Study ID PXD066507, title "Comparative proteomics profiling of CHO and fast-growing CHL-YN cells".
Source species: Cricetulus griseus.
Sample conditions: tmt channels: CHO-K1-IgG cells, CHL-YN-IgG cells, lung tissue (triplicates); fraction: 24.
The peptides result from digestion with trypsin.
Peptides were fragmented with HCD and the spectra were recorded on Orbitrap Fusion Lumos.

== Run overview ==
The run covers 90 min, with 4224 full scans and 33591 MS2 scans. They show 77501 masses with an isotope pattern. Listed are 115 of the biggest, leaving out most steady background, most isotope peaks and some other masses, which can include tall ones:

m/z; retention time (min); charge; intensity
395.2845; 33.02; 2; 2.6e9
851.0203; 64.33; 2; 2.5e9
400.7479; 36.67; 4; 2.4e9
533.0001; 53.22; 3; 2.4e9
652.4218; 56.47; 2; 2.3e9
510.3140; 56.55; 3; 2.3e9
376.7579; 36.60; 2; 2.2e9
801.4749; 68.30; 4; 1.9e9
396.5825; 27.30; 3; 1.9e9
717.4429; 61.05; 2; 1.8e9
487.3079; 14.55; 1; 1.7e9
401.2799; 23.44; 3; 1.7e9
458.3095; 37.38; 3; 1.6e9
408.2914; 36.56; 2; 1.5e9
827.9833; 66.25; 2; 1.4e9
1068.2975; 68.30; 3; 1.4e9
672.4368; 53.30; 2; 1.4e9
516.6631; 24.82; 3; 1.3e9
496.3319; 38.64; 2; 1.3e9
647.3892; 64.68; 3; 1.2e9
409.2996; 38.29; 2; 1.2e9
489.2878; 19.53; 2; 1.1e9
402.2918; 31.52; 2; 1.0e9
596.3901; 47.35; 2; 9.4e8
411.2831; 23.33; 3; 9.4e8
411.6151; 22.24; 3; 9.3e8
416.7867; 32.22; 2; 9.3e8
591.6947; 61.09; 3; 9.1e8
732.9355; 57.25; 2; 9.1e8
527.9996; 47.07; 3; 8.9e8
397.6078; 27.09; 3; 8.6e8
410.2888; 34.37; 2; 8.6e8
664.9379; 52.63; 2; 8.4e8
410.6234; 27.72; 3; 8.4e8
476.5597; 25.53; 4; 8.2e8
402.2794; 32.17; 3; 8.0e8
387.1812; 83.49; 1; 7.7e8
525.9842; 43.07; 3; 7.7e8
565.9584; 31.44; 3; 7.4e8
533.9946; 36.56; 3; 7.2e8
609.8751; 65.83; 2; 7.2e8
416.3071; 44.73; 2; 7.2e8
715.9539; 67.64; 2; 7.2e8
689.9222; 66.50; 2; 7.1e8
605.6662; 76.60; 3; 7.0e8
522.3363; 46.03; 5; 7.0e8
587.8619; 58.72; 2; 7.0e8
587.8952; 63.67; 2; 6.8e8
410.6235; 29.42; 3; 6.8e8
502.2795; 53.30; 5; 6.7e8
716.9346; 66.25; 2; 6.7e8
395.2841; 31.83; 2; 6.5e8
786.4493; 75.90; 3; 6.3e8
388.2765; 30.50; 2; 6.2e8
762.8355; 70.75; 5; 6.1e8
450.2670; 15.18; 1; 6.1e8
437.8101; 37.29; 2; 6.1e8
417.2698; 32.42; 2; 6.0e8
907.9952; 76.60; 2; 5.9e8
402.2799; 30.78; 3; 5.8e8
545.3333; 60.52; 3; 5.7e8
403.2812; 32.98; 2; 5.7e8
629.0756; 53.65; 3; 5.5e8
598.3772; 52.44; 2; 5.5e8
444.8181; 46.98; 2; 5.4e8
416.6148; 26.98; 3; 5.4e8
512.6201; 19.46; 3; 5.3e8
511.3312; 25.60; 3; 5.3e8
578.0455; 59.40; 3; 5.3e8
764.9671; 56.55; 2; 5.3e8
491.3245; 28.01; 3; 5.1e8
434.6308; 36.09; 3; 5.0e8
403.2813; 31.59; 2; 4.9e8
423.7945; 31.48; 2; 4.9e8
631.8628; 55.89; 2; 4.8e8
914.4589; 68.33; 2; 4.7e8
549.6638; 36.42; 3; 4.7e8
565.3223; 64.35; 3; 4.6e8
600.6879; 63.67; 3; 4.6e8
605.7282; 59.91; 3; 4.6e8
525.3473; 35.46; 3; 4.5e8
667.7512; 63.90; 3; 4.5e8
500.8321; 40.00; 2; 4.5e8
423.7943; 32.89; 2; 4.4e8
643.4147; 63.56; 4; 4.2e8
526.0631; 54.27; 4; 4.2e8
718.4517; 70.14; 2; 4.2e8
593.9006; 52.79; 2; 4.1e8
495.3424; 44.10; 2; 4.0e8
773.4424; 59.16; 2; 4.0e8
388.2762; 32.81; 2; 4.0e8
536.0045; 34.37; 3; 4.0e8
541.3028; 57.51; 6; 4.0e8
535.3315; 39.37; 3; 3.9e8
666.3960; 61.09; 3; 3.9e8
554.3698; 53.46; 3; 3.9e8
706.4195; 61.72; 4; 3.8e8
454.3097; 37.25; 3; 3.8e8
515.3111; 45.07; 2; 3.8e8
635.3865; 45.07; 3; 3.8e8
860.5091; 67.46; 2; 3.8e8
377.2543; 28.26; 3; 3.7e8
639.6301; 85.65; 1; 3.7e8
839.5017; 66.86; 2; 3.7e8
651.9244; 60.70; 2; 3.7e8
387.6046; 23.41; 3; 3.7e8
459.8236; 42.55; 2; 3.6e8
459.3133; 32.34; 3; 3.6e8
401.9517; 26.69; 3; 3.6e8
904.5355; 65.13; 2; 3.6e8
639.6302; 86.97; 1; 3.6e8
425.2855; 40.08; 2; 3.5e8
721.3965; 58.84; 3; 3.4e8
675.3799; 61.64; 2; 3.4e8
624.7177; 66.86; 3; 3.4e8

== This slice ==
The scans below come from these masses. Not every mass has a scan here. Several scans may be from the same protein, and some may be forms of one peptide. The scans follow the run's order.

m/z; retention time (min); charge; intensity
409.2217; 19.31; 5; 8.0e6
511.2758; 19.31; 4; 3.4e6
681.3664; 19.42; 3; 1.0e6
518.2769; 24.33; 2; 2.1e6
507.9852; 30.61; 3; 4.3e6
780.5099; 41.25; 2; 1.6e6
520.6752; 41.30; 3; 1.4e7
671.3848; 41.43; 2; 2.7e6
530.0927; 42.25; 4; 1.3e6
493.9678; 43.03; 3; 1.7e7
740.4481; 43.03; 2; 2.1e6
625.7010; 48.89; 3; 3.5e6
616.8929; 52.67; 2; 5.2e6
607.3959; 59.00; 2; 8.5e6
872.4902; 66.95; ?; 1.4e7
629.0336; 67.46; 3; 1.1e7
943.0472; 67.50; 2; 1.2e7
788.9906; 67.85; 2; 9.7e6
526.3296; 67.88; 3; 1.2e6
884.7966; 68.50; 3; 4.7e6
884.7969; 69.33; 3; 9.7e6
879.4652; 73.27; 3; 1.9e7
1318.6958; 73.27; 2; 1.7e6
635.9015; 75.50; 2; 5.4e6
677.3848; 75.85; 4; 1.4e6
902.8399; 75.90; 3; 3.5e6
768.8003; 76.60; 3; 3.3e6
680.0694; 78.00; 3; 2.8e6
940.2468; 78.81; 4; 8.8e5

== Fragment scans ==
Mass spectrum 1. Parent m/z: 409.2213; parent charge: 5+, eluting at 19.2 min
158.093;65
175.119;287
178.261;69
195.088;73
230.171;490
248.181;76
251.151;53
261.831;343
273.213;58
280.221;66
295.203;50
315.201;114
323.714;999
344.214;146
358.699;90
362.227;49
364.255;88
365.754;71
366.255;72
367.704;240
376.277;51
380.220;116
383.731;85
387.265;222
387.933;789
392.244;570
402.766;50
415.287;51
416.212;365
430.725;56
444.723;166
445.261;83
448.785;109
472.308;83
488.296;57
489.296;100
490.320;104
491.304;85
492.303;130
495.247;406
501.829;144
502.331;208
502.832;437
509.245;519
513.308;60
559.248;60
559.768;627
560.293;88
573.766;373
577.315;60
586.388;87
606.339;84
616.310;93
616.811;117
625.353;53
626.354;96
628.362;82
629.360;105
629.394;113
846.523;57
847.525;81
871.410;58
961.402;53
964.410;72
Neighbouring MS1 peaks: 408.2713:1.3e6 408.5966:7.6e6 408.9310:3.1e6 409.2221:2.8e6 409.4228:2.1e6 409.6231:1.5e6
Ions assigned: 175.119 y1 +R; 295.203 y3 2+ +GK[TMT6plex]; 323.714 y4 2+ +G; 392.244 y5 2+ +H; 261.831 y5 3+; 448.785 y6 2+ +L; 513.308 y7 2+ +E; 606.339 y9 2+ +GE; 344.214 b1 +[TMT6plex]-N; 445.261 b2 +T; 560.293 b3 +D; 358.699 b4 2+ +R; 416.212 b5 2+ +N[Deamidated]; 444.723 b6 2+ +G; 509.245 b7 2+ +E; 573.766 b8 2+ +E; 158.093 y1-NH3; 629.394 y4-NH3; 315.201 y4-NH3 2+; 383.731 y5-NH3 2+; 871.410 b6-NH3; 195.088 internal HG; 251.151 internal LH; 415.287 internal GK[TMT6plex]; 472.308 internal GGK[TMT6plex]; 230.171 tag ion
Peptide call: [TMT6plex]-NTDRN[Deamidated]GEELHGGK[TMT6plex]R
Probability correct: 0.99

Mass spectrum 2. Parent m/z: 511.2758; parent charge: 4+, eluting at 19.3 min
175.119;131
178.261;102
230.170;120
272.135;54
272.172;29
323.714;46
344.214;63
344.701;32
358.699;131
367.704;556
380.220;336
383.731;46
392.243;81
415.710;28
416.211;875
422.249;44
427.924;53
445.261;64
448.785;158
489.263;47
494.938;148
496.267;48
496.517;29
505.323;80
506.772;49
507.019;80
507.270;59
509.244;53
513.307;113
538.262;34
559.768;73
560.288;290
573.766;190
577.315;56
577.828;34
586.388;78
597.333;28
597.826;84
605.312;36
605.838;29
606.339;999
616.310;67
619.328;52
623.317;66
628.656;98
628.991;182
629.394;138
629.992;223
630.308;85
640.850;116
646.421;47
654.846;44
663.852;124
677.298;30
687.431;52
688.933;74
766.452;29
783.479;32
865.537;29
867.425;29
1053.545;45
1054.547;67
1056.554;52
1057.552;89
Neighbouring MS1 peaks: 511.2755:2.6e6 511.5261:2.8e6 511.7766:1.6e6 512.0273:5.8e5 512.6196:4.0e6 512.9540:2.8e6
Same neutral mass as scan 1, in a different charge state and at about the same time. Shared peaks include scan 1's b7 2+, b8 2+, y1, y4 2+, y5 2+, y6 2+, y7 2+ and y9 2+.
Ions assigned: 175.119 y1 +R; 646.421 y4 +GGK[TMT6plex]; 323.714 y4 2+; 783.479 y5 +H; 392.243 y5 2+; 448.785 y6 2+ +L; 513.307 y7 2+ +E; 577.828 y8 2+ +E; 606.339 y9 2+ +G; 663.852 y10 2+ +N[Deamidated]; 494.938 y11 3+ +R; 344.214 b1 +[TMT6plex]-N; 445.261 b2 +T; 560.288 b3 +D; 358.699 b4 2+ +R; 416.211 b5 2+ +N[Deamidated]; 509.244 b7 2+ +GE; 573.766 b8 2+ +E; 630.308 b9 2+ +L; 629.394 y4-NH3; 766.452 y5-NH3; 383.731 y5-NH3 2+; 597.333 y9-H2O 2+; 597.826 y9-NH3 2+; 654.846 y10-H2O 2+; 506.772 precursor-H2O 4+; 507.019 precursor-NH3 4+; 272.135 internal DR; 230.170 tag ion; 507.270 precursor-NH3 4+ isotope
Peptide call: [TMT6plex]-NTDRN[Deamidated]GEELHGGK[TMT6plex]R
Probability correct: 0.99

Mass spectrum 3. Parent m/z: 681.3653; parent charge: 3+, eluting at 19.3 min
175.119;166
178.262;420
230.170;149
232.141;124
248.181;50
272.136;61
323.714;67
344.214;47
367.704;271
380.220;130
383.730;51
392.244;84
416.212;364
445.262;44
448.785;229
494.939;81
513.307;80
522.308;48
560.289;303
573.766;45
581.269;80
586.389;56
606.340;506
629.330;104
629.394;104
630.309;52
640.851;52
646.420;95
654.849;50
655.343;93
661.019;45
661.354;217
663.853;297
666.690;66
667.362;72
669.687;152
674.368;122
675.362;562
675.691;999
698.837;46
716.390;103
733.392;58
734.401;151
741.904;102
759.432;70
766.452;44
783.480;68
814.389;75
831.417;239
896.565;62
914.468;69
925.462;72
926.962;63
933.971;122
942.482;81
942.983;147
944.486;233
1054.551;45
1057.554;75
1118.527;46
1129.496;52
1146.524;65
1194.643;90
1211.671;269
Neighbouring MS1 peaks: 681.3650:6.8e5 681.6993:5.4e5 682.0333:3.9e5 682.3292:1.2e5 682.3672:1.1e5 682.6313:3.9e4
The same neutral mass as scan 2, in a different charge state and at about the same time. The peaks in common include that scan's y4 2+, y5, y5 2+, y6 2+, y7 2+, y9 2+, y10 2+ and y11 3+.
Ions assigned: 175.119 y1 +R; 646.420 y4 +GGK[TMT6plex]; 323.714 y4 2+; 783.480 y5 +H; 392.244 y5 2+; 896.565 y6 +L; 448.785 y6 2+; 513.307 y7 2+ +E; 1211.671 y9 +GE; 606.340 y9 2+; 663.853 y10 2+ +N[Deamidated]; 741.904 y11 2+ +R; 494.939 y11 3+; 344.214 b1 +[TMT6plex]-N; 445.262 b2 +T; 560.289 b3 +D; 716.390 b4 +R; 831.417 b5 +N[Deamidated]; 416.212 b5 2+; 1146.524 b8 +GEE; 573.766 b8 2+; 630.309 b9 2+ +L; 698.837 b10 2+ +H; 629.394 y4-NH3; 766.452 y5-NH3; 383.730 y5-NH3 2+; 1194.643 y9-NH3; 654.849 y10-H2O 2+; 655.343 y10-NH3 2+; 733.392 y11-NH3 2+; 814.389 b5-NH3; 1129.496 b8-NH3; 1118.527 a8; 675.362 precursor-H2O 3+; 675.691 precursor-NH3 3+; 272.136 internal DR; 230.170 tag ion
Peptide call: [TMT6plex]-NTDRN[Deamidated]GEELHGGK[TMT6plex]R
Probability correct: 0.99

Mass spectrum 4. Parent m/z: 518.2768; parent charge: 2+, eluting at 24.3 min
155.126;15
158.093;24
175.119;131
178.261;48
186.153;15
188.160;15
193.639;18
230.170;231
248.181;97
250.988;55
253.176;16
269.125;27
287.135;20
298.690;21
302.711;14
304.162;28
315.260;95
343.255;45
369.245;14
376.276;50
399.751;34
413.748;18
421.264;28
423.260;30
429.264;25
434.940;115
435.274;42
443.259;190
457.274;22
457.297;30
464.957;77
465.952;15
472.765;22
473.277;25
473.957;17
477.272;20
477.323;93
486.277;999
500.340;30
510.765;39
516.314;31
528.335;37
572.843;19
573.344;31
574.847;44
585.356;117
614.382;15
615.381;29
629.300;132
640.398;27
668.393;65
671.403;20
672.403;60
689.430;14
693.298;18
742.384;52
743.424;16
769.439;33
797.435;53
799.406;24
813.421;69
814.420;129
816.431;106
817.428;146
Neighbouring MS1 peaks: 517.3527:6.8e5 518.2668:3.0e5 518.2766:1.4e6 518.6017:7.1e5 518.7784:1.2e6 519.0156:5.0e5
Ions assigned: 175.119 y1 +R; 304.162 y2 +E; 693.298 y7; 343.255 b1 +[TMT6plex]-I; 457.297 b3 +GG; 528.335 b4 +A; 585.356 b5 +G; 158.093 y1-NH3; 287.135 y2-NH3; 629.300 y7-CH4SO; 668.393 b6-CH4SO; 797.435 b7-CH4SO; 315.260 a1; 500.340 a4; 486.277 precursor-CH4SO 2+; 230.170 tag ion
Peptide call: [TMT6plex]-IGGAGM[Oxidation]ER
Probability correct: 0.90

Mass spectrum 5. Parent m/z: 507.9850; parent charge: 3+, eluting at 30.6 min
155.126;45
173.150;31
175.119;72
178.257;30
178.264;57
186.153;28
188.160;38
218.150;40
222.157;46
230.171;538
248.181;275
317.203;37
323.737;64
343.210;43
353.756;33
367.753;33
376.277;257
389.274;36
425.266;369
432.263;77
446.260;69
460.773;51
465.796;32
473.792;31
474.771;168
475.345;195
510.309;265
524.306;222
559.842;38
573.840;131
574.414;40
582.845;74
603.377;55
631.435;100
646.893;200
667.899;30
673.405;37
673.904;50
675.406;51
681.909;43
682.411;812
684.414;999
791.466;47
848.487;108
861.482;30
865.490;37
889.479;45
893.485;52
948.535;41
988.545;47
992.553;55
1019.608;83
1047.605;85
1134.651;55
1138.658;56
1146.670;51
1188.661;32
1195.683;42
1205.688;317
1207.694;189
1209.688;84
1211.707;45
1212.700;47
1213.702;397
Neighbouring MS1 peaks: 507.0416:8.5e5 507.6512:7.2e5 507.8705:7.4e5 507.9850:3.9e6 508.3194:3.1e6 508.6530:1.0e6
Ions assigned: 376.277 y1 +K[TMT6plex]; 475.345 y2 +V; 574.414 y3 +V; 631.435 y4 +G; 791.466 y5 +C[Carbamidomethyl]; 848.487 y6 +G; 603.377 y7 2+ +K[TMT6plex]; 317.203 b1 +[TMT6plex]-S; 446.260 b4 2+ +K[TMT6plex]GC[Carbamidomethyl]; 948.535 b5 +G; 474.771 b5 2+; 1047.605 b6 +V; 524.306 b6 2+; 1146.670 b7 +V; 573.840 b7 2+; 1019.608 a6; 230.171 tag ion
Peptide call: [TMT6plex]-SK[TMT6plex]GC[Carbamidomethyl]GVVK[TMT6plex]
Probability correct: 0.99

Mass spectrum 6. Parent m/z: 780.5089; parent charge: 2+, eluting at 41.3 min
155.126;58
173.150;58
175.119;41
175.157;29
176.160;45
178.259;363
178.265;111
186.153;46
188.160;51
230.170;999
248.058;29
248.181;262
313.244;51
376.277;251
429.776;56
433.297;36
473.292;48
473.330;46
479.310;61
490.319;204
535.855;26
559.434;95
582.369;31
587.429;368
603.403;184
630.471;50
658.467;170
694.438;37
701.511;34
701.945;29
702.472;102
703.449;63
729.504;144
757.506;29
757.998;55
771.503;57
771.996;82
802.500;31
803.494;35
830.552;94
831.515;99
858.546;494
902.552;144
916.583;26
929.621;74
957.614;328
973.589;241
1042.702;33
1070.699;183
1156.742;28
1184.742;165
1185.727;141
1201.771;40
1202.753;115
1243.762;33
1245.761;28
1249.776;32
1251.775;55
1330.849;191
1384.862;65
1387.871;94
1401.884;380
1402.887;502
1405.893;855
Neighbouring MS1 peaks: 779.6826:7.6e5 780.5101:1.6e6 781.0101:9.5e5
Ions assigned: 376.277 y1 +K[TMT6plex]; 490.319 y2 +N; 603.403 y3 +L; 702.472 y4 +V; 831.515 y5 +E; 902.552 y6 +A; 973.589 y7 +A; 587.429 b1 +[TMT6plex]-K[TMT6plex]; 658.467 b2 +A; 729.504 b3 +A; 858.546 b4 +E; 429.776 b4 2+; 957.614 b5 +V; 479.310 b5 2+; 1070.699 b6 +L; 535.855 b6 2+; 1184.742 b7 +N; 473.292 y2-NH3; 559.434 a1; 630.471 a2; 701.511 a3; 830.552 a4; 929.621 a5; 1042.702 a6; 1156.742 a7; 771.503 precursor-H2O 2+; 771.996 precursor-NH3 2+; 230.170 tag ion
Peptide call: [TMT6plex]-K[TMT6plex]AAEVLNK[TMT6plex]
Probability correct: 0.99

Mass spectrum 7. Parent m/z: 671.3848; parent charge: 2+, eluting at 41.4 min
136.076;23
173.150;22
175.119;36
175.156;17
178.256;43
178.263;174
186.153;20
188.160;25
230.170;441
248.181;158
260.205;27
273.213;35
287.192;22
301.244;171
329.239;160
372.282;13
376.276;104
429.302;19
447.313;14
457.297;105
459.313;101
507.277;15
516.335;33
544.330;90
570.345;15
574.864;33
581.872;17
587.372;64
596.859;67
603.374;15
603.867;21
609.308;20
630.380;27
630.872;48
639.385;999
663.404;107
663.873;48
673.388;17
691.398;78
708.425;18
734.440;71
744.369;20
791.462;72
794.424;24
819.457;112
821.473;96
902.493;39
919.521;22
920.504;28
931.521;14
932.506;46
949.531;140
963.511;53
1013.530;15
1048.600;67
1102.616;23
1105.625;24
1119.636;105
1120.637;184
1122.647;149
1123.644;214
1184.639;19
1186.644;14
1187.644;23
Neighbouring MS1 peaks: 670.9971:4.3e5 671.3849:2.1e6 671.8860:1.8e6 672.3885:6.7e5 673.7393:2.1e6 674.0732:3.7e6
Ions assigned: 376.276 y1 +K[TMT6plex]; 1013.530 y6; 329.239 b1 +[TMT6plex]-V; 457.297 b2 +Q; 544.330 b3 +S; 691.398 b4 +F; 819.457 b5 +Q; 459.313 y2-CH4SO; 587.372 y3-CH4SO; 734.440 y4-CH4SO; 821.473 y5-CH4SO; 949.531 y6-CH4SO; 673.388 b4-H2O; 902.493 b6-CH4SO; 301.244 a1; 429.302 a2; 516.335 a3; 663.404 a4; 791.462 a5; 639.385 precursor-CH4SO 2+; 230.170 tag ion
Peptide call: [TMT6plex]-VQSFQM[Oxidation]K[TMT6plex]
Probability correct: 0.99

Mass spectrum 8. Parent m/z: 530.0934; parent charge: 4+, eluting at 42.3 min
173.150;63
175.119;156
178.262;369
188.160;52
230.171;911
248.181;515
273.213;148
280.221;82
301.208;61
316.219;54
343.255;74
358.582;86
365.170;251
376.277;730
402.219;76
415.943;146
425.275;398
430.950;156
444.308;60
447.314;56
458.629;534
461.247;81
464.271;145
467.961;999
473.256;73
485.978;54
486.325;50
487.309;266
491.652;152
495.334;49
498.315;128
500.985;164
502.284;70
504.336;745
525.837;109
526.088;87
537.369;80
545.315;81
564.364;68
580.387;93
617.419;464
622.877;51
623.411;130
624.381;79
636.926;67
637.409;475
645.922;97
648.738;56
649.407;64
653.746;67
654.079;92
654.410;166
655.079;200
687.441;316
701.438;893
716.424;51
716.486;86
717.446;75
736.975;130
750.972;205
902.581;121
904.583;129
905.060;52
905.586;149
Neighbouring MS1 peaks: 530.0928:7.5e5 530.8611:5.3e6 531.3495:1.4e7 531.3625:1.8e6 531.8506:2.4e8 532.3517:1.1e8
Ions assigned: 376.277 y1 +K[TMT6plex]; 504.336 y2 +Q; 617.419 y3 +L; 716.486 y4 +V; 537.369 b3 2+ +[TMT6plex]-K[TMT6plex]K[TMT6plex]E; 358.582 b3 3+; 637.409 b5 2+ +AE; 425.275 b5 3+; 701.438 b6 2+ +Q; 467.961 b6 3+; 750.972 b7 2+ +V; 500.985 b7 3+; 486.325 y2-H2O; 487.309 y2-NH3; 525.837 precursor-NH3 4+; 230.171 tag ion; 526.088 precursor-NH3 4+ isotope
Peptide call: [TMT6plex]-K[TMT6plex]K[TMT6plex]EAEQVLQK[TMT6plex]
Probability correct: 0.99

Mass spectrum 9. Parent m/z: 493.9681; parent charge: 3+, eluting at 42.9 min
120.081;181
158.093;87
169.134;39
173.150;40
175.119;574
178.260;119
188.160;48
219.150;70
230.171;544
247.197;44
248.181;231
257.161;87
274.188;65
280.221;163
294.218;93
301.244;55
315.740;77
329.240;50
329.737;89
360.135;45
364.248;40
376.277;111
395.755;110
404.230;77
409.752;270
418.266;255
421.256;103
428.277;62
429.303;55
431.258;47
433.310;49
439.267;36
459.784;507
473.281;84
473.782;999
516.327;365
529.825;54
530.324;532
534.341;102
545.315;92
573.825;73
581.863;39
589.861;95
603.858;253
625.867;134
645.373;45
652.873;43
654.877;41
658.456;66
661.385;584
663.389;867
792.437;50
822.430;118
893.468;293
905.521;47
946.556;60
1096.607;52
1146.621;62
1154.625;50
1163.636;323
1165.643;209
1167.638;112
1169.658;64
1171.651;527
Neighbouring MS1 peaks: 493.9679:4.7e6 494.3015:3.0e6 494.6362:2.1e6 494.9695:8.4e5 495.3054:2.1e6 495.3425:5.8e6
Ions assigned: 175.119 y1 +R; 274.188 y2 +V; 421.256 y3 +F; 534.341 y4 +I; 822.430 y6 +C[Carbamidomethyl]Q; 893.468 y7 +A; 294.218 b1 2+ +[TMT6plex]-K[TMT6plex]; 329.737 b2 2+ +A; 409.752 b3 2+ +C[Carbamidomethyl]; 946.556 b4 +Q; 473.782 b4 2+; 530.324 b5 2+ +I; 603.858 b6 2+ +F; 158.093 y1-NH3; 257.161 y2-NH3; 404.230 y3-NH3; 516.327 y4-H2O; 645.373 y5-NH3; 360.135 internal AC[Carbamidomethyl]Q; 120.081 Imm-F; 230.171 tag ion
Peptide call: [TMT6plex]-K[TMT6plex]AC[Carbamidomethyl]QIFVR
Probability correct: 0.99

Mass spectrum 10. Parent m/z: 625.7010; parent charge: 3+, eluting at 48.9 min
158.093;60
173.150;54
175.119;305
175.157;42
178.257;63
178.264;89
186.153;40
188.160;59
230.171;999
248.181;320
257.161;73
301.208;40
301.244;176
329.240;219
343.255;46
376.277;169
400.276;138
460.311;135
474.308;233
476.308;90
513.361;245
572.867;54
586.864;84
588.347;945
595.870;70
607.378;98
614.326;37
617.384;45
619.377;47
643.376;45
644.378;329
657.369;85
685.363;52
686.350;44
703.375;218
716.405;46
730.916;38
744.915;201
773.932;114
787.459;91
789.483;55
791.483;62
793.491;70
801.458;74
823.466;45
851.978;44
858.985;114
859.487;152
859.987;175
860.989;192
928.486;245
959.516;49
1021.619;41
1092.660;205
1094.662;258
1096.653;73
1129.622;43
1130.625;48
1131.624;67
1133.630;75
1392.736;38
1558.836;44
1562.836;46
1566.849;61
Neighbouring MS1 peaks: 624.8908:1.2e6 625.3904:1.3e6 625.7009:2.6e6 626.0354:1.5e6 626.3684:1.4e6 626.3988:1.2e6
Ions assigned: 175.119 y1 +R; 588.347 y6; 703.375 y7 +N[Deamidated]; 928.486 y9 +PQ; 643.376 y10 2+ +K[TMT6plex]; 773.932 y12 2+ +FN; 329.240 b1 +[TMT6plex]-V; 476.308 b2 +F; 474.308 b4 2+ +NK[TMT6plex]; 586.864 b6 2+ +PQ; 644.378 b7 2+ +N[Deamidated]; 716.405 b9 2+ +GS; 744.915 b10 2+ +G; 801.458 b11 2+ +I; 158.093 y1-NH3; 257.161 y2-NH3; 685.363 y7-H2O; 686.350 y7-NH3; 301.244 a1; 619.377 internal FNK[TMT6plex]; 230.171 tag ion
Peptide call: [TMT6plex]-VFNK[TMT6plex]PQN[Deamidated]GSGIVR
Probability correct: 0.99

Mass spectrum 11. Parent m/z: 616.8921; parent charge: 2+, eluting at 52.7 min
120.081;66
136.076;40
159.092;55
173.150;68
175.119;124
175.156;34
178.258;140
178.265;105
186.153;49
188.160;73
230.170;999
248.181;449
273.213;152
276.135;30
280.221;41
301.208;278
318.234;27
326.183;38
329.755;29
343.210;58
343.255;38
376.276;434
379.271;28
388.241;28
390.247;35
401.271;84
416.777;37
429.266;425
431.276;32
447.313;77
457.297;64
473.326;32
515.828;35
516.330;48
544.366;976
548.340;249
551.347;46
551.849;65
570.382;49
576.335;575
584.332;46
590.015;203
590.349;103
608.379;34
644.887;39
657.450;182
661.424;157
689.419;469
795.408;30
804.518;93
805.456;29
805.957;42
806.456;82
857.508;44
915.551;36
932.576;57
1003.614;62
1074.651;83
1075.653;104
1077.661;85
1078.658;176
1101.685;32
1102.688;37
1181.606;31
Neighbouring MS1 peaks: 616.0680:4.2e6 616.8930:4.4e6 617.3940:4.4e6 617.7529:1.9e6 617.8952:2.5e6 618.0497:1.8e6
Ions assigned: 376.276 y1 +K[TMT6plex]; 447.313 y2 +A; 544.366 y3 +P; 657.450 y4 +L; 804.518 y5 +F; 932.576 y6 +Q; 301.208 b1 +[TMT6plex]-A; 429.266 b2 +Q; 576.335 b3 +F; 689.419 b4 +L; 857.508 b6 +PA; 915.551 y6-NH3; 273.213 a1; 401.271 a2; 548.340 a3; 661.424 a4; 608.379 precursor-NH3 2+; 276.135 internal QF; 120.081 Imm-F; 230.170 tag ion
Peptide call: [TMT6plex]-AQFLPAK[TMT6plex]
Probability correct: 0.99

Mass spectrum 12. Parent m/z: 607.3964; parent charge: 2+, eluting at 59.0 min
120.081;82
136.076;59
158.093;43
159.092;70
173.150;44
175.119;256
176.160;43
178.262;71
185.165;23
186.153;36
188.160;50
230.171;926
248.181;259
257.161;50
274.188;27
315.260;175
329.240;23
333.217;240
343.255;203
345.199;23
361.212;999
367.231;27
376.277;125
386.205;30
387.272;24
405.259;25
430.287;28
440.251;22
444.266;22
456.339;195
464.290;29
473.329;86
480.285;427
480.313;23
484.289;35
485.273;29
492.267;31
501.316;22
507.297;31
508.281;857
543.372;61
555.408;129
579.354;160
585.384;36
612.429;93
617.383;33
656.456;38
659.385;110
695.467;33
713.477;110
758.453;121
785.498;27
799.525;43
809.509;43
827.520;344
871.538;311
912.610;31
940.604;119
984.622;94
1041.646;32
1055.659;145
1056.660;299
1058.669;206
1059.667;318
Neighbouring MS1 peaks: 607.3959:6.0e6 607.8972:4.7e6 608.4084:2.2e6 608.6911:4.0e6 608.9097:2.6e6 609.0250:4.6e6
Ions assigned: 175.119 y1 +R; 274.188 y2 +V; 387.272 y3 +L; 501.316 y4 +N; 659.385 y6 +GT; 758.453 y7 +V; 871.538 y8 +L; 343.255 b1 +[TMT6plex]-I; 456.339 b2 +L; 555.408 b3 +V; 612.429 b4 +G; 713.477 b5 +T; 827.520 b6 +N; 940.604 b7 +L; 158.093 y1-NH3; 257.161 y2-NH3; 484.289 y4-NH3; 695.467 b5-H2O; 809.509 b6-H2O; 315.260 a1; 799.525 a6; 912.610 a7; 386.205 internal GTNL; 230.171 tag ion
Peptide call: [TMT6plex]-ILVGTNLVR
Probability correct: 0.99

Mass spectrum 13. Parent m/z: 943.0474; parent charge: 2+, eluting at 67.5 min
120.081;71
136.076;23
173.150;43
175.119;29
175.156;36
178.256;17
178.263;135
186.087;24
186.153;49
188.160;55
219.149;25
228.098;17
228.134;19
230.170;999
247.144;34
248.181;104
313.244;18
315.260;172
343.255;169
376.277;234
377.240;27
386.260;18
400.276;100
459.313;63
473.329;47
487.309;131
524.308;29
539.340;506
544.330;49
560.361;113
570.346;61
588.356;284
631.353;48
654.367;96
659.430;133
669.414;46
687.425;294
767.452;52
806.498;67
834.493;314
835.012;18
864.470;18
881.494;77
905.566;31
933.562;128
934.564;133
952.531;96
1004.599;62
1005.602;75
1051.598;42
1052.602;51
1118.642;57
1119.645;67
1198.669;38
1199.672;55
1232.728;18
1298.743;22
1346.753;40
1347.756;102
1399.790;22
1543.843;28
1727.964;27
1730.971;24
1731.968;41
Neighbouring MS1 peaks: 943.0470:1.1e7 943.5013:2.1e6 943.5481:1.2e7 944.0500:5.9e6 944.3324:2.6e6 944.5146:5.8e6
Ions assigned: 376.277 y1 +K[TMT6plex]; 539.340 y2 +Y; 654.367 y3 +D; 767.452 y4 +L; 881.494 y5 +N; 952.531 y6 +A; 1051.598 y7 +V; 1198.669 y8 +F; 343.255 b1 +[TMT6plex]-L; 400.276 b2 +G; 487.309 b3 +S; 588.356 b4 +T; 687.425 b5 +V; 834.493 b6 +F; 933.562 b7 +V; 1004.599 b8 +A; 1118.642 b9 +N; 1346.753 b11 +LD; 864.470 y5-NH3; 570.346 b4-H2O; 669.414 b5-H2O; 315.260 a1; 459.313 a3; 560.361 a4; 659.430 a5; 806.498 a6; 905.566 a7; 186.087 internal AN; 219.149 internal VF-CO; 228.134 internal NL; 247.144 internal VF; 120.081 Imm-F; 136.076 Imm-Y; 230.170 tag ion; 934.564 b7 isotope; 1005.602 b8 isotope; 1052.602 y7 isotope; 1119.645 b9 isotope; 1199.672 y8 isotope
Peptide call: [TMT6plex]-LGSTVFVANLDYK[TMT6plex]
Probability correct: 0.99

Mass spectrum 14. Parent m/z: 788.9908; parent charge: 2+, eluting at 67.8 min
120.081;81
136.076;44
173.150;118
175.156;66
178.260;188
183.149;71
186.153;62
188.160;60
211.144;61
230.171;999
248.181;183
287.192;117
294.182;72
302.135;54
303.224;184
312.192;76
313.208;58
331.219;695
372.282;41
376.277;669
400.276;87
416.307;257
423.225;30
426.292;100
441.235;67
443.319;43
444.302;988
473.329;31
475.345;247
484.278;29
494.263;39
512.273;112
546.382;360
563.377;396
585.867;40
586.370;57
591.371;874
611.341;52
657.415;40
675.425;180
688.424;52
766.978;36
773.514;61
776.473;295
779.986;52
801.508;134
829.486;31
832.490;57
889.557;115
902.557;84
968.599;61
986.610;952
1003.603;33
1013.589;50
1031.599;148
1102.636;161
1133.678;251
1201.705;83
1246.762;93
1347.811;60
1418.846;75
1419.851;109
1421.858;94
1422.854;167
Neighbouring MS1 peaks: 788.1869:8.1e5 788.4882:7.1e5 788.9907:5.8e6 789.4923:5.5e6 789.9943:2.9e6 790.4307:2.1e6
Ions assigned: 376.277 y1 +K[TMT6plex]; 475.345 y2 +V; 546.382 y3 +A; 675.425 y4 +E; 776.473 y5 +T; 889.557 y6 +L; 986.610 y7 +P; 1133.678 y8 +F; 1246.762 y9 +L; 331.219 b1 +[TMT6plex]-T; 444.302 b2 +L; 591.371 b3 +F; 688.424 b4 +P; 801.508 b5 +L; 902.557 b6 +T; 1031.599 b7 +E; 1102.636 b8 +A; 1201.705 b9 +V; 657.415 y4-H2O; 968.599 y7-H2O; 426.292 b2-H2O; 1013.589 b7-H2O; 303.224 a1; 416.307 a2; 563.377 a3; 773.514 a5; 1003.603 a7; 779.986 precursor-H2O 2+; 183.149 internal PL-CO; 211.144 internal PL; 294.182 internal PLT-H2O; 302.135 internal TEA; 312.192 internal PLT; 441.235 internal PLTE; 512.273 internal PLTEA; 611.341 internal PLTEAV; 120.081 Imm-F; 230.171 tag ion
Peptide call: [TMT6plex]-TLFPLTEAVK[TMT6plex]
Probability correct: 0.99

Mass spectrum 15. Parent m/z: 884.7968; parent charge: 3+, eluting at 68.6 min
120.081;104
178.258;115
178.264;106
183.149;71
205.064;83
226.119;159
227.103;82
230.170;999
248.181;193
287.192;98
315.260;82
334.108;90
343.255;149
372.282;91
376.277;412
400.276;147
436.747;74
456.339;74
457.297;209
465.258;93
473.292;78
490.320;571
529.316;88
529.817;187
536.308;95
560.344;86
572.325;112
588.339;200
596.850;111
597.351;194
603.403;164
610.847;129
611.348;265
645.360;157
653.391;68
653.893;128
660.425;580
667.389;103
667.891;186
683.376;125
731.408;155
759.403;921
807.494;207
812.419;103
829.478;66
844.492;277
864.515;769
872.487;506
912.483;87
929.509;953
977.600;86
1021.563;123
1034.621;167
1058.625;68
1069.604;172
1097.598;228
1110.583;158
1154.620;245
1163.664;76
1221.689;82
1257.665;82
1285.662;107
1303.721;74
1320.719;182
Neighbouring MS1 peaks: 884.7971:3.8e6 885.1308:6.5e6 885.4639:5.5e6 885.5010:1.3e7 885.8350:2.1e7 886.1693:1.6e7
Ions assigned: 376.277 y1 +K[TMT6plex]; 490.320 y2 +N; 603.403 y3 +I; 660.425 y4 +G; 807.494 y5 +F; 864.515 y6 +G; 977.600 y7 +I; 1034.621 y8 +G; 1163.664 y9 +E; 287.192 b1 +[TMT6plex]-G; 400.276 b2 +I; 457.297 b3 +G; 588.339 b4 +M; 645.360 b5 +G; 759.403 b6 +N; 872.487 b7 +L; 929.509 b8 +G; 1097.598 b10 +PA; 1154.620 b11 +G; 1285.662 b12 +M; 473.292 y2-NH3; 1303.721 y11-CH4SO; 912.483 b8-NH3; 372.282 a2; 560.344 a4; 731.408 a6; 844.492 a7; 1069.604 a10; 1257.665 a12; 205.064 internal GM[Oxidation]; 226.119 internal GPA; 334.108 internal GM[Oxidation]E; 120.081 Imm-F; 230.170 tag ion
Peptide call: [TMT6plex]-GIGMGNLGPAGMGM[Oxidation]EGIGFGINK[TMT6plex]
Probability correct: 0.90
Runners-up: [TMT6plex]-GIGMGNLGPAGM[Oxidation]GMEGIGFGINK[TMT6plex] (prob. 0.10)
These differ only in where the modification sits.

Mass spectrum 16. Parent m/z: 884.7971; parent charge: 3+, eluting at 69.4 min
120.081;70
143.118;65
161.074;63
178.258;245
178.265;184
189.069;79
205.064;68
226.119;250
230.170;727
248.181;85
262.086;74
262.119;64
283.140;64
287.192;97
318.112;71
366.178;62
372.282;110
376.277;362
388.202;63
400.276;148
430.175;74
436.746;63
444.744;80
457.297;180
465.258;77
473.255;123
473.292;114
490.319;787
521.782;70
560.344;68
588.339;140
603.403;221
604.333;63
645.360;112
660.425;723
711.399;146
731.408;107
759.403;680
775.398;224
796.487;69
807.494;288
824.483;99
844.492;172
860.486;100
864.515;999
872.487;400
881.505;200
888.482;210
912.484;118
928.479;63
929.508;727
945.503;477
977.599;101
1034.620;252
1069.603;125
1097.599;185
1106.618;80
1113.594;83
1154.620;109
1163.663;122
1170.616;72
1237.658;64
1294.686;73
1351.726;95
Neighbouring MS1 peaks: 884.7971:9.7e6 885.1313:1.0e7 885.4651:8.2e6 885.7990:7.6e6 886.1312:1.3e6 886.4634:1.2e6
Same precursor as scan 15. A modification may sit on another residue here, which would move the fragments between the two sites. The peaks in common include scan 15's y2, y3, y4, y5, y6, y7, y8 and y9.
Ions assigned: 376.277 y1 +K[TMT6plex]; 490.319 y2 +N; 603.403 y3 +I; 660.425 y4 +G; 807.494 y5 +F; 864.515 y6 +G; 977.599 y7 +I; 1034.620 y8 +G; 1163.663 y9 +E; 1351.726 y11 +GM; 287.192 b1 +[TMT6plex]-G; 400.276 b2 +I; 457.297 b3 +G; 588.339 b4 +M; 645.360 b5 +G; 759.403 b6 +N; 872.487 b7 +L; 929.508 b8 +G; 1097.599 b10 +PA; 1154.620 b11 +G; 473.292 y2-NH3; 912.484 b8-NH3; 1237.658 b12-CH4SO; 1294.686 b13-CH4SO; 372.282 a2; 560.344 a4; 731.408 a6; 844.492 a7; 1069.603 a10; 161.074 internal GM-CO; 189.069 internal GM; 205.064 internal GM[Oxidation]; 226.119 internal GPA; 262.086 internal GM[Oxidation]G; 262.119 internal GFG; 283.140 internal GPAG; 318.112 internal GME; 430.175 internal PAGM[Oxidation]G; 120.081 Imm-F; 230.170 tag ion
Peptide call: [TMT6plex]-GIGMGNLGPAGM[Oxidation]GMEGIGFGINK[TMT6plex]
Probability correct: 0.75
Runners-up: [TMT6plex]-GIGM[Oxidation]GNLGPAGMGMEGIGFGINK[TMT6plex] (prob. 0.15); [TMT6plex]-GIGMGNLGPAGMGM[Oxidation]EGIGFGINK[TMT6plex] (prob. 0.05)
These differ only in where the modification sits.

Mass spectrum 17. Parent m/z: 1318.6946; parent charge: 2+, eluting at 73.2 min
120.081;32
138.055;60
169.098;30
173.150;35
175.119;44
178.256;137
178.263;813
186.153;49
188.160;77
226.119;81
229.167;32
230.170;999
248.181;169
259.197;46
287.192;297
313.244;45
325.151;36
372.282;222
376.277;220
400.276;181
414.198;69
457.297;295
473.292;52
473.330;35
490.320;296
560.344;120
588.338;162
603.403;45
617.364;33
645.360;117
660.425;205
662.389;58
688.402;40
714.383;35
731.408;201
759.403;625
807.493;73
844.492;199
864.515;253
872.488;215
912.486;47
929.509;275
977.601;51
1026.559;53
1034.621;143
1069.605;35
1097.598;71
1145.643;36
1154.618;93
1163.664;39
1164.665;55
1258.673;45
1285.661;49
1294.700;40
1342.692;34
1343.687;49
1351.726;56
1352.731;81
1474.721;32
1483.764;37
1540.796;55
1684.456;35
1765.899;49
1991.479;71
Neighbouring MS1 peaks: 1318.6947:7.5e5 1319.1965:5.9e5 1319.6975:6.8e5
Against scan 15, the neutral mass is about 15.99 Da lighter. Shared peaks include that scan's y2, y3, y4, y5, y6, y7, y8 and y9.
Ions assigned: 376.277 y1 +K[TMT6plex]; 490.320 y2 +N; 603.403 y3 +I; 660.425 y4 +G; 807.493 y5 +F; 864.515 y6 +G; 977.601 y7 +I; 1034.621 y8 +G; 1163.664 y9 +E; 1294.700 y10 +M; 1351.726 y11 +G; 287.192 b1 +[TMT6plex]-G; 400.276 b2 +I; 457.297 b3 +G; 588.338 b4 +M; 645.360 b5 +G; 759.403 b6 +N; 872.488 b7 +L; 929.509 b8 +G; 1026.559 b9 +P; 1097.598 b10 +A; 1154.618 b11 +G; 1285.661 b12 +M; 1342.692 b13 +G; 473.292 y2-NH3; 1145.643 y9-H2O; 912.486 b8-NH3; 259.197 a1; 372.282 a2; 560.344 a4; 617.364 a5; 731.408 a6; 844.492 a7; 1069.605 a10; 169.098 internal PA; 226.119 internal GPA; 120.081 Imm-F; 230.170 tag ion; 1164.665 y9 isotope; 1343.687 b13 isotope; 1352.731 y11 isotope
Peptide call: [TMT6plex]-GIGMGNLGPAGMGMEGIGFGINK[TMT6plex]
Probability correct: 0.99

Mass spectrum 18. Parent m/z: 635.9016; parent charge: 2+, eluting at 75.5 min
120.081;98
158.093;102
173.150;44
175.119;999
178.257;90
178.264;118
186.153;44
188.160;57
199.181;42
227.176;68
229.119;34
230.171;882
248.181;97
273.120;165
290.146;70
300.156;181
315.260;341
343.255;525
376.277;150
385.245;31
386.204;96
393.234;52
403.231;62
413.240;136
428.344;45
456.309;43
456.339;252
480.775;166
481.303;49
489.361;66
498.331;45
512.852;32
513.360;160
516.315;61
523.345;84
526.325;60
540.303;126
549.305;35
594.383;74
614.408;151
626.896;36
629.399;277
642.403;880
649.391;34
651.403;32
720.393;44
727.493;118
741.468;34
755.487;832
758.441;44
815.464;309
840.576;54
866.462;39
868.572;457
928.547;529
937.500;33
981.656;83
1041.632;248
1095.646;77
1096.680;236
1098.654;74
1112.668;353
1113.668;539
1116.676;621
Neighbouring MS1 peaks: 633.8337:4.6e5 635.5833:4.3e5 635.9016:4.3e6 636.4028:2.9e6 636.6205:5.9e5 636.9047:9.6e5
Ions assigned: 175.119 y1 +R; 290.146 y2 +D; 403.231 y3 +L; 516.315 y4 +L; 629.399 y5 +L; 758.441 y6 +E; 815.464 y7 +G; 928.547 y8 +L; 343.255 b1 +[TMT6plex]-L; 456.339 b2 +L; 513.360 b3 +G; 642.403 b4 +E; 755.487 b5 +L; 868.572 b6 +L; 981.656 b7 +L; 1096.680 b8 +D; 158.093 y1-NH3; 273.120 y2-NH3; 386.204 y3-NH3; 315.260 a1; 428.344 a2; 614.408 a4; 727.493 a5; 840.576 a6; 626.896 precursor-H2O 2+; 199.181 internal LL-CO; 227.176 internal LL; 229.119 internal LD; 300.156 internal LGE; 413.240 internal LGEL; 230.171 tag ion
Peptide call: [TMT6plex]-LLGELLLDR
Probability correct: 0.80
Runners-up: [TMT6plex]-LLGELILDR (prob. 0.15)
The I/L forms fit the peaks equally well.

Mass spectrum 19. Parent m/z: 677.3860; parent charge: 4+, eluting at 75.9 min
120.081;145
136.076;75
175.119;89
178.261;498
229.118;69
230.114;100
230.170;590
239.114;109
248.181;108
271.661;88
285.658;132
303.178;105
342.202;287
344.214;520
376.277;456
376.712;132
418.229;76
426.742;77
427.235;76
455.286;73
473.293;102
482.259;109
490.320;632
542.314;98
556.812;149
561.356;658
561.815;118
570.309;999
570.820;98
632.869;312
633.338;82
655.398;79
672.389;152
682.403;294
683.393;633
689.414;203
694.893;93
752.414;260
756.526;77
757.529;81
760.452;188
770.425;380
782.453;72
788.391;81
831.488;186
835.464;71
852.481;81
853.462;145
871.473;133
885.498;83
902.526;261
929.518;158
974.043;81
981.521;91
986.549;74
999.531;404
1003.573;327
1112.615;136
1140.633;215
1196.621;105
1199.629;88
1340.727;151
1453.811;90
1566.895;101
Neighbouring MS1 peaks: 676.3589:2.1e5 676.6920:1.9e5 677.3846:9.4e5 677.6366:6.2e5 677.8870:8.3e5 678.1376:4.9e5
Ions assigned: 376.277 y1 +K[TMT6plex]; 490.320 y2 +N; 561.356 y3 +A; 689.414 y4 +Q; 760.452 y5 +A; 831.488 y6 +A; 902.526 y7 +A; 1003.573 y8 +T; 1140.633 y9 +H; 570.820 y9 2+; 344.214 b1 +[TMT6plex]-N; 570.309 b3 +PE; 683.393 b4 +L; 770.425 b5 +S; 871.473 b6 +T; 999.531 b7 +Q; 1112.615 b8 +L; 1340.727 b10 +ID; 1453.811 b11 +I; 1566.895 b12 +I; 852.481 b13 2+ +H; 974.043 b16 2+ +TAA; 473.293 y2-NH3; 672.389 y4-NH3; 885.498 y7-NH3; 986.549 y8-NH3; 561.815 y9-H2O 2+; 752.414 b5-H2O; 853.462 b6-H2O; 981.521 b7-H2O; 929.518 b15-H2O 2+; 542.314 a3; 655.398 a4; 229.118 internal ID; 230.114 internal TQ; 239.114 internal HT; 342.202 internal LID; 455.286 internal LIDI; 230.170 tag ion
Peptide call: [TMT6plex]-NPELSTQLIDIIHTAAAQANK[TMT6plex]
Probability correct: 0.99

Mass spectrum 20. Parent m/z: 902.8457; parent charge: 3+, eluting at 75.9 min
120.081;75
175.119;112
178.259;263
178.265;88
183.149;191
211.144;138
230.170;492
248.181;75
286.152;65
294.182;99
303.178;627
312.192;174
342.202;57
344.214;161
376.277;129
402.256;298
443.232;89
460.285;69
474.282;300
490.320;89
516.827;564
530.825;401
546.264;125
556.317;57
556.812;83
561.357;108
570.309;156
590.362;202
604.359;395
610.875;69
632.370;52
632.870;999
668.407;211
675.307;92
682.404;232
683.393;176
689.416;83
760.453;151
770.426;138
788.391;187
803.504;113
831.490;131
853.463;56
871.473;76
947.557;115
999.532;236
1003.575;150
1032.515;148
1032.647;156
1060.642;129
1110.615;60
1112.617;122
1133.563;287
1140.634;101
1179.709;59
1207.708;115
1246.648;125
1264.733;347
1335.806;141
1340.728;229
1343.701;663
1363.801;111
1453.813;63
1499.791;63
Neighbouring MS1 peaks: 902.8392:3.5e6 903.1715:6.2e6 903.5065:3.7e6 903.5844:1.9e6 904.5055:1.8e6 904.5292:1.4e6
Same neutral mass as scan 19, in a different charge state and at about the same time. Recurring here: that scan's y1, y2, y3, y4, y5, y6, y8 and y9.
Ions assigned: 376.277 y1 +K[TMT6plex]; 490.320 y2 +N; 561.357 y3 +A; 689.416 y4 +Q; 760.453 y5 +A; 831.490 y6 +A; 1003.575 y8 +TA; 1140.634 y9 +H; 344.214 b1 +[TMT6plex]-N; 570.309 b3 +PE; 683.393 b4 +L; 770.426 b5 +S; 871.473 b6 +T; 999.532 b7 +Q; 1112.617 b8 +L; 1340.728 b10 +ID; 1453.813 b11 +I; 853.463 b6-H2O; 342.202 internal LID; 230.170 tag ion
Peptide call: [TMT6plex]-NPELSTQLIDIIHTAAAQANK[TMT6plex]
Probability correct: 0.99
Looks chimeric with: [TMT6plex]-TK[TMT6plex]DSGLFGVPLTMLLEQDQR (3+), giving 175.119 y1; 303.178 y2; 546.264 y4; 675.307 y5; 788.391 y6; 803.504 b3; 947.557 b5; 1032.515 y8; 1060.642 b6; 1133.563 y9; 1207.708 b7; 1246.648 y10; 1264.733 b8; 1343.701 y11; 1363.801 b9; 1499.791 y13

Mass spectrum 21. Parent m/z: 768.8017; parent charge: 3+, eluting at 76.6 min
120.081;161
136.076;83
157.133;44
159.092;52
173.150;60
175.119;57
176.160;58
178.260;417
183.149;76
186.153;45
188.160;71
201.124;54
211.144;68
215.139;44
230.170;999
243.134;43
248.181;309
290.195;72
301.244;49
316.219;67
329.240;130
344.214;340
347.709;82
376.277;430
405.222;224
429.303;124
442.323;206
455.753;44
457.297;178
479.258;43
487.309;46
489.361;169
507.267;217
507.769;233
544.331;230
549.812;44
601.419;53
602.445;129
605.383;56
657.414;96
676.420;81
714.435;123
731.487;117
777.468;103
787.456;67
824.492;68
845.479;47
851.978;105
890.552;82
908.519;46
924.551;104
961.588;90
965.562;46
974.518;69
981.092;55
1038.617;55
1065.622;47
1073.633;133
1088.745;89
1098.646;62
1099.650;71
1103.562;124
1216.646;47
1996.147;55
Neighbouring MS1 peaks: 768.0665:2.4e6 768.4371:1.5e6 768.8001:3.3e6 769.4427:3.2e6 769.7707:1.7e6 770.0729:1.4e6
Ions assigned: 376.277 y1 +K[TMT6plex]; 489.361 y2 +L; 602.445 y3 +I; 731.487 y4 +E; 1088.745 y5 +K[TMT6plex]; 601.419 y6 2+ +I; 824.492 y10 2+; 924.551 y12 2+ +SI; 981.092 y13 2+ +I; 344.214 b1 +[TMT6plex]-N; 457.297 b2 +I; 544.331 b3 +S; 657.414 b4 +I; 714.435 b5 +G; 845.479 b6 +M; 974.518 b7 +E; 1103.562 b8 +E; 1216.646 b9 +I; 787.456 b10 2+ +K[TMT6plex]; 851.978 b11 2+ +E; 908.519 b12 2+ +I; 316.219 a1; 429.303 a2; 230.170 tag ion
Peptide call: [TMT6plex]-NISIGMEEIK[TMT6plex]EILK[TMT6plex]
Probability correct: 0.99

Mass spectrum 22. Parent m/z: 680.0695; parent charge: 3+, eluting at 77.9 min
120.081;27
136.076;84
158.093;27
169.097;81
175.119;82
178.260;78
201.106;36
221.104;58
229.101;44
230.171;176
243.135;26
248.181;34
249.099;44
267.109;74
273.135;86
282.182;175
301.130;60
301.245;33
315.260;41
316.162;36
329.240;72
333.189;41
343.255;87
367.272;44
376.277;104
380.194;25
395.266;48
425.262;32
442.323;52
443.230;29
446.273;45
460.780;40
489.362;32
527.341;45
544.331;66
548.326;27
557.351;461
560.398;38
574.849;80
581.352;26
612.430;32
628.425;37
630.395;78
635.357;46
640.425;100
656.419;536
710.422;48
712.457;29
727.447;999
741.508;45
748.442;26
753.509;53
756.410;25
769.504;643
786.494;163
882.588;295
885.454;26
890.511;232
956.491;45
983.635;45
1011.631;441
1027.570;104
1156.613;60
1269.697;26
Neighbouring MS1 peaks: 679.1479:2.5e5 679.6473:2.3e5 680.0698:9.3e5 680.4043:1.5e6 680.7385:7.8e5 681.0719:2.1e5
Ions assigned: 175.119 y1 +R; 333.189 y3 +TG; 446.273 y4 +I; 630.395 y6 +AL; 727.447 y7 +P; 890.511 y8 +Y; 1027.570 y9 +H; 1156.613 y10 +E; 1269.697 y11 +L; 635.357 y11 2+; 329.240 b1 +[TMT6plex]-V; 442.323 b2 +L; 557.351 b3 +D; 656.419 b4 +V; 769.504 b5 +L; 882.588 b6 +L; 1011.631 b7 +E; 574.849 b8 2+ +H; 158.093 y1-NH3; 316.162 y3-NH3; 710.422 y7-NH3; 301.245 a1; 628.425 a4; 741.508 a5; 983.635 a7; 169.097 internal PA; 243.135 internal LE; 249.099 internal EH-H2O; 267.109 internal EH; 273.135 internal HY-CO; 282.182 internal PAL; 301.130 internal HY; 380.194 internal LEH; 395.266 internal PALI; 136.076 Imm-Y; 230.171 tag ion
Peptide call: [TMT6plex]-VLDVLLEHYPALITGR
Probability correct: 0.99

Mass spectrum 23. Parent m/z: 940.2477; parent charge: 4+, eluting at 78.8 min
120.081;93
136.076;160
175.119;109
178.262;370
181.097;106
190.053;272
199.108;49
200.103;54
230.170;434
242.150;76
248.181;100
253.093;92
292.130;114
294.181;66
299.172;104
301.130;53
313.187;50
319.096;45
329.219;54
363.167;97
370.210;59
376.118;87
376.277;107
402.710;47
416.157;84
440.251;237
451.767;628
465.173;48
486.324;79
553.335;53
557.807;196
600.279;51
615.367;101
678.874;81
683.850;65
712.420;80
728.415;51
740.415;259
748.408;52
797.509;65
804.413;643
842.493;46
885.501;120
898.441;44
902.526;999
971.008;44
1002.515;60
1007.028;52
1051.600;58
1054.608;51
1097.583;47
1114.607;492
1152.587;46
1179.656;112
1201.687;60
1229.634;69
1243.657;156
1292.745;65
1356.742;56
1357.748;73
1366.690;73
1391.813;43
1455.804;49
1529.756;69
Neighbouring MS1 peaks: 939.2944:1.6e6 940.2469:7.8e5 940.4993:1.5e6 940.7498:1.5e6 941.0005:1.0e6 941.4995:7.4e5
Ions assigned: 175.119 y1 +R; 902.526 y6; 451.767 y6 2+; 1114.607 y8 +PD; 557.807 y8 2+; 1229.634 y9 +D; 1366.690 y10 +H; 683.850 y10 2+; 1529.756 y11 +Y; 971.008 y15 2+; 190.053 b1 +[Acetyl]-M[Oxidation]; 319.096 b2 +E; 376.118 b3 +G; 804.413 b5 +AK[TMT6plex]; 402.710 b5 2+; 1002.515 b7 +PT; 1243.657 b9 +LQ; 1356.742 b10 +L; 678.874 b10 2+; 1455.804 b11 +V; 728.415 b11 2+; 885.501 y6-NH3; 740.415 b5-CH4SO; 1051.600 b8-CH4SO; 1097.583 b8-H2O; 1179.656 b9-CH4SO; 1292.745 b10-CH4SO; 1391.813 b11-CH4SO; 181.097 internal PT-H2O; 199.108 internal PT; 200.103 internal QA; 242.150 internal LQ; 253.093 internal HD; 292.130 internal YQ; 299.172 internal QAV; 301.130 internal YH; 313.187 internal QAL; 363.167 internal YQA; 370.210 internal AVQA; 416.157 internal YHD; 440.251 internal PTLQ; 465.173 internal HDPD; 486.324 internal GAK[TMT6plex]; 553.335 internal PTLQL; 615.367 internal EGAK[TMT6plex]; 136.076 Imm-Y; 230.170 tag ion; 1357.748 b10 isotope
Peptide call: [Acetyl]-M[Oxidation]EGAK[TMT6plex]PTLQLVYQAVQALYHDPDPSGK[TMT6plex]ER
Probability correct: 0.99

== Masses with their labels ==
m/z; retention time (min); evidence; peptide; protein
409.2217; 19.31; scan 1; [TMT6plex]-NTDRN[Deamidated]GEELHGGK[TMT6plex]R; Vps35
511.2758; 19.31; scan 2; [TMT6plex]-NTDRN[Deamidated]GEELHGGK[TMT6plex]R; Vps35
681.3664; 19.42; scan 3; [TMT6plex]-NTDRN[Deamidated]GEELHGGK[TMT6plex]R; Vps35
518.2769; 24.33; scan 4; [TMT6plex]-IGGAGM[Oxidation]ER; Hnrnpm
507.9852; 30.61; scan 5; [TMT6plex]-SK[TMT6plex]GC[Carbamidomethyl]GVVK[TMT6plex]; Hnrnpm
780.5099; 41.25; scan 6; [TMT6plex]-K[TMT6plex]AAEVLNK[TMT6plex]; Hnrnpm
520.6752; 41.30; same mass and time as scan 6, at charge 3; [TMT6plex]-K[TMT6plex]AAEVLNK[TMT6plex]; Hnrnpm
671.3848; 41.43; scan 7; [TMT6plex]-VQSFQM[Oxidation]K[TMT6plex]; Vps35
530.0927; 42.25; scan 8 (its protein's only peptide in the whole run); [TMT6plex]-K[TMT6plex]K[TMT6plex]EAEQVLQK[TMT6plex]; Nsmce1 (rests on one peptide)
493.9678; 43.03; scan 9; [TMT6plex]-K[TMT6plex]AC[Carbamidomethyl]QIFVR; Hnrnpm
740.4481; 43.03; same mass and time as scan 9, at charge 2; [TMT6plex]-K[TMT6plex]AC[Carbamidomethyl]QIFVR; Hnrnpm
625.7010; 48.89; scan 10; [TMT6plex]-VFNK[TMT6plex]PQN[Deamidated]GSGIVR; Mlkl
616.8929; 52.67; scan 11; [TMT6plex]-AQFLPAK[TMT6plex]; THUMP domain-containing protein 1 (A0A061IDD6)
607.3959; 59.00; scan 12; [TMT6plex]-ILVGTNLVR; Vps35
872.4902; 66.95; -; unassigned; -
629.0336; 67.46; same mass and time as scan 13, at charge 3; [TMT6plex]-LGSTVFVANLDYK[TMT6plex]; Hnrnpm
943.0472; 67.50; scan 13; [TMT6plex]-LGSTVFVANLDYK[TMT6plex]; Hnrnpm
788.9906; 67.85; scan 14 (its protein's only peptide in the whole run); [TMT6plex]-TLFPLTEAVK[TMT6plex]; X-ray repair cross-complementing protein 5 (A0A061IJV7) (rests on one peptide)
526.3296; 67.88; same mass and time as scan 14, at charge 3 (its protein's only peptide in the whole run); [TMT6plex]-TLFPLTEAVK[TMT6plex]; X-ray repair cross-complementing protein 5 (A0A061IJV7) (rests on one peptide)
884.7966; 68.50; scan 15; [TMT6plex]-GIGMGNLGPAGMGM[Oxidation]EGIGFGINK[TMT6plex] (site uncertain); Hnrnpm
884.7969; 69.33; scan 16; [TMT6plex]-GIGMGNLGPAGM[Oxidation]GMEGIGFGINK[TMT6plex] (site uncertain); Hnrnpm
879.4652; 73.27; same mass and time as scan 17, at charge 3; [TMT6plex]-GIGMGNLGPAGMGMEGIGFGINK[TMT6plex]; Hnrnpm
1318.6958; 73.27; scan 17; [TMT6plex]-GIGMGNLGPAGMGMEGIGFGINK[TMT6plex]; Hnrnpm
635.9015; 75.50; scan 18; [TMT6plex]-LLGELLLDR (I or L uncertain); Cab39
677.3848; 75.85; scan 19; [TMT6plex]-NPELSTQLIDIIHTAAAQANK[TMT6plex]; Tex10
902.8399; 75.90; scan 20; [TMT6plex]-NPELSTQLIDIIHTAAAQANK[TMT6plex]; Tex10
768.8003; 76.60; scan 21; [TMT6plex]-NISIGMEEIK[TMT6plex]EILK[TMT6plex]; Mlkl
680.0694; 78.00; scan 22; [TMT6plex]-VLDVLLEHYPALITGR; Tex10
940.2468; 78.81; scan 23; [Acetyl]-M[Oxidation]EGAK[TMT6plex]PTLQLVYQAVQALYHDPDPSGK[TMT6plex]ER; Tnpo3

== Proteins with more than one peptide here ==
- Scans 1, 2, 3, 7 and 12: 3 peptides of Vacuolar protein sorting-associated protein 35 (Vps35, A0A3L7HZ98). These scans cover residues 25-31, 218-226 and 682-695 of its 796 residues.
- Scans 4, 5, 6, 9, 13, 15, 16 and 17: 6 peptides of Heterogeneous nuclear ribonucleoprotein M (Hnrnpm, A0A9J7JJE4). These scans cover residues 127-134, 202-214, 323-345, 411-418, 651-658 and 691-698 of its 730 residues.
- Scans 10 and 21: 2 peptides of Mixed lineage kinase domain-like (Mlkl, G3I373). These scans cover residues 154-167 and 220-232 of its 484 residues.
- Scans 19, 20 and 22: 2 peptides of Testis expressed gene 10 (Tex10, A0A3L7I311). These scans cover residues 163-178 and 565-585 of its 928 residues.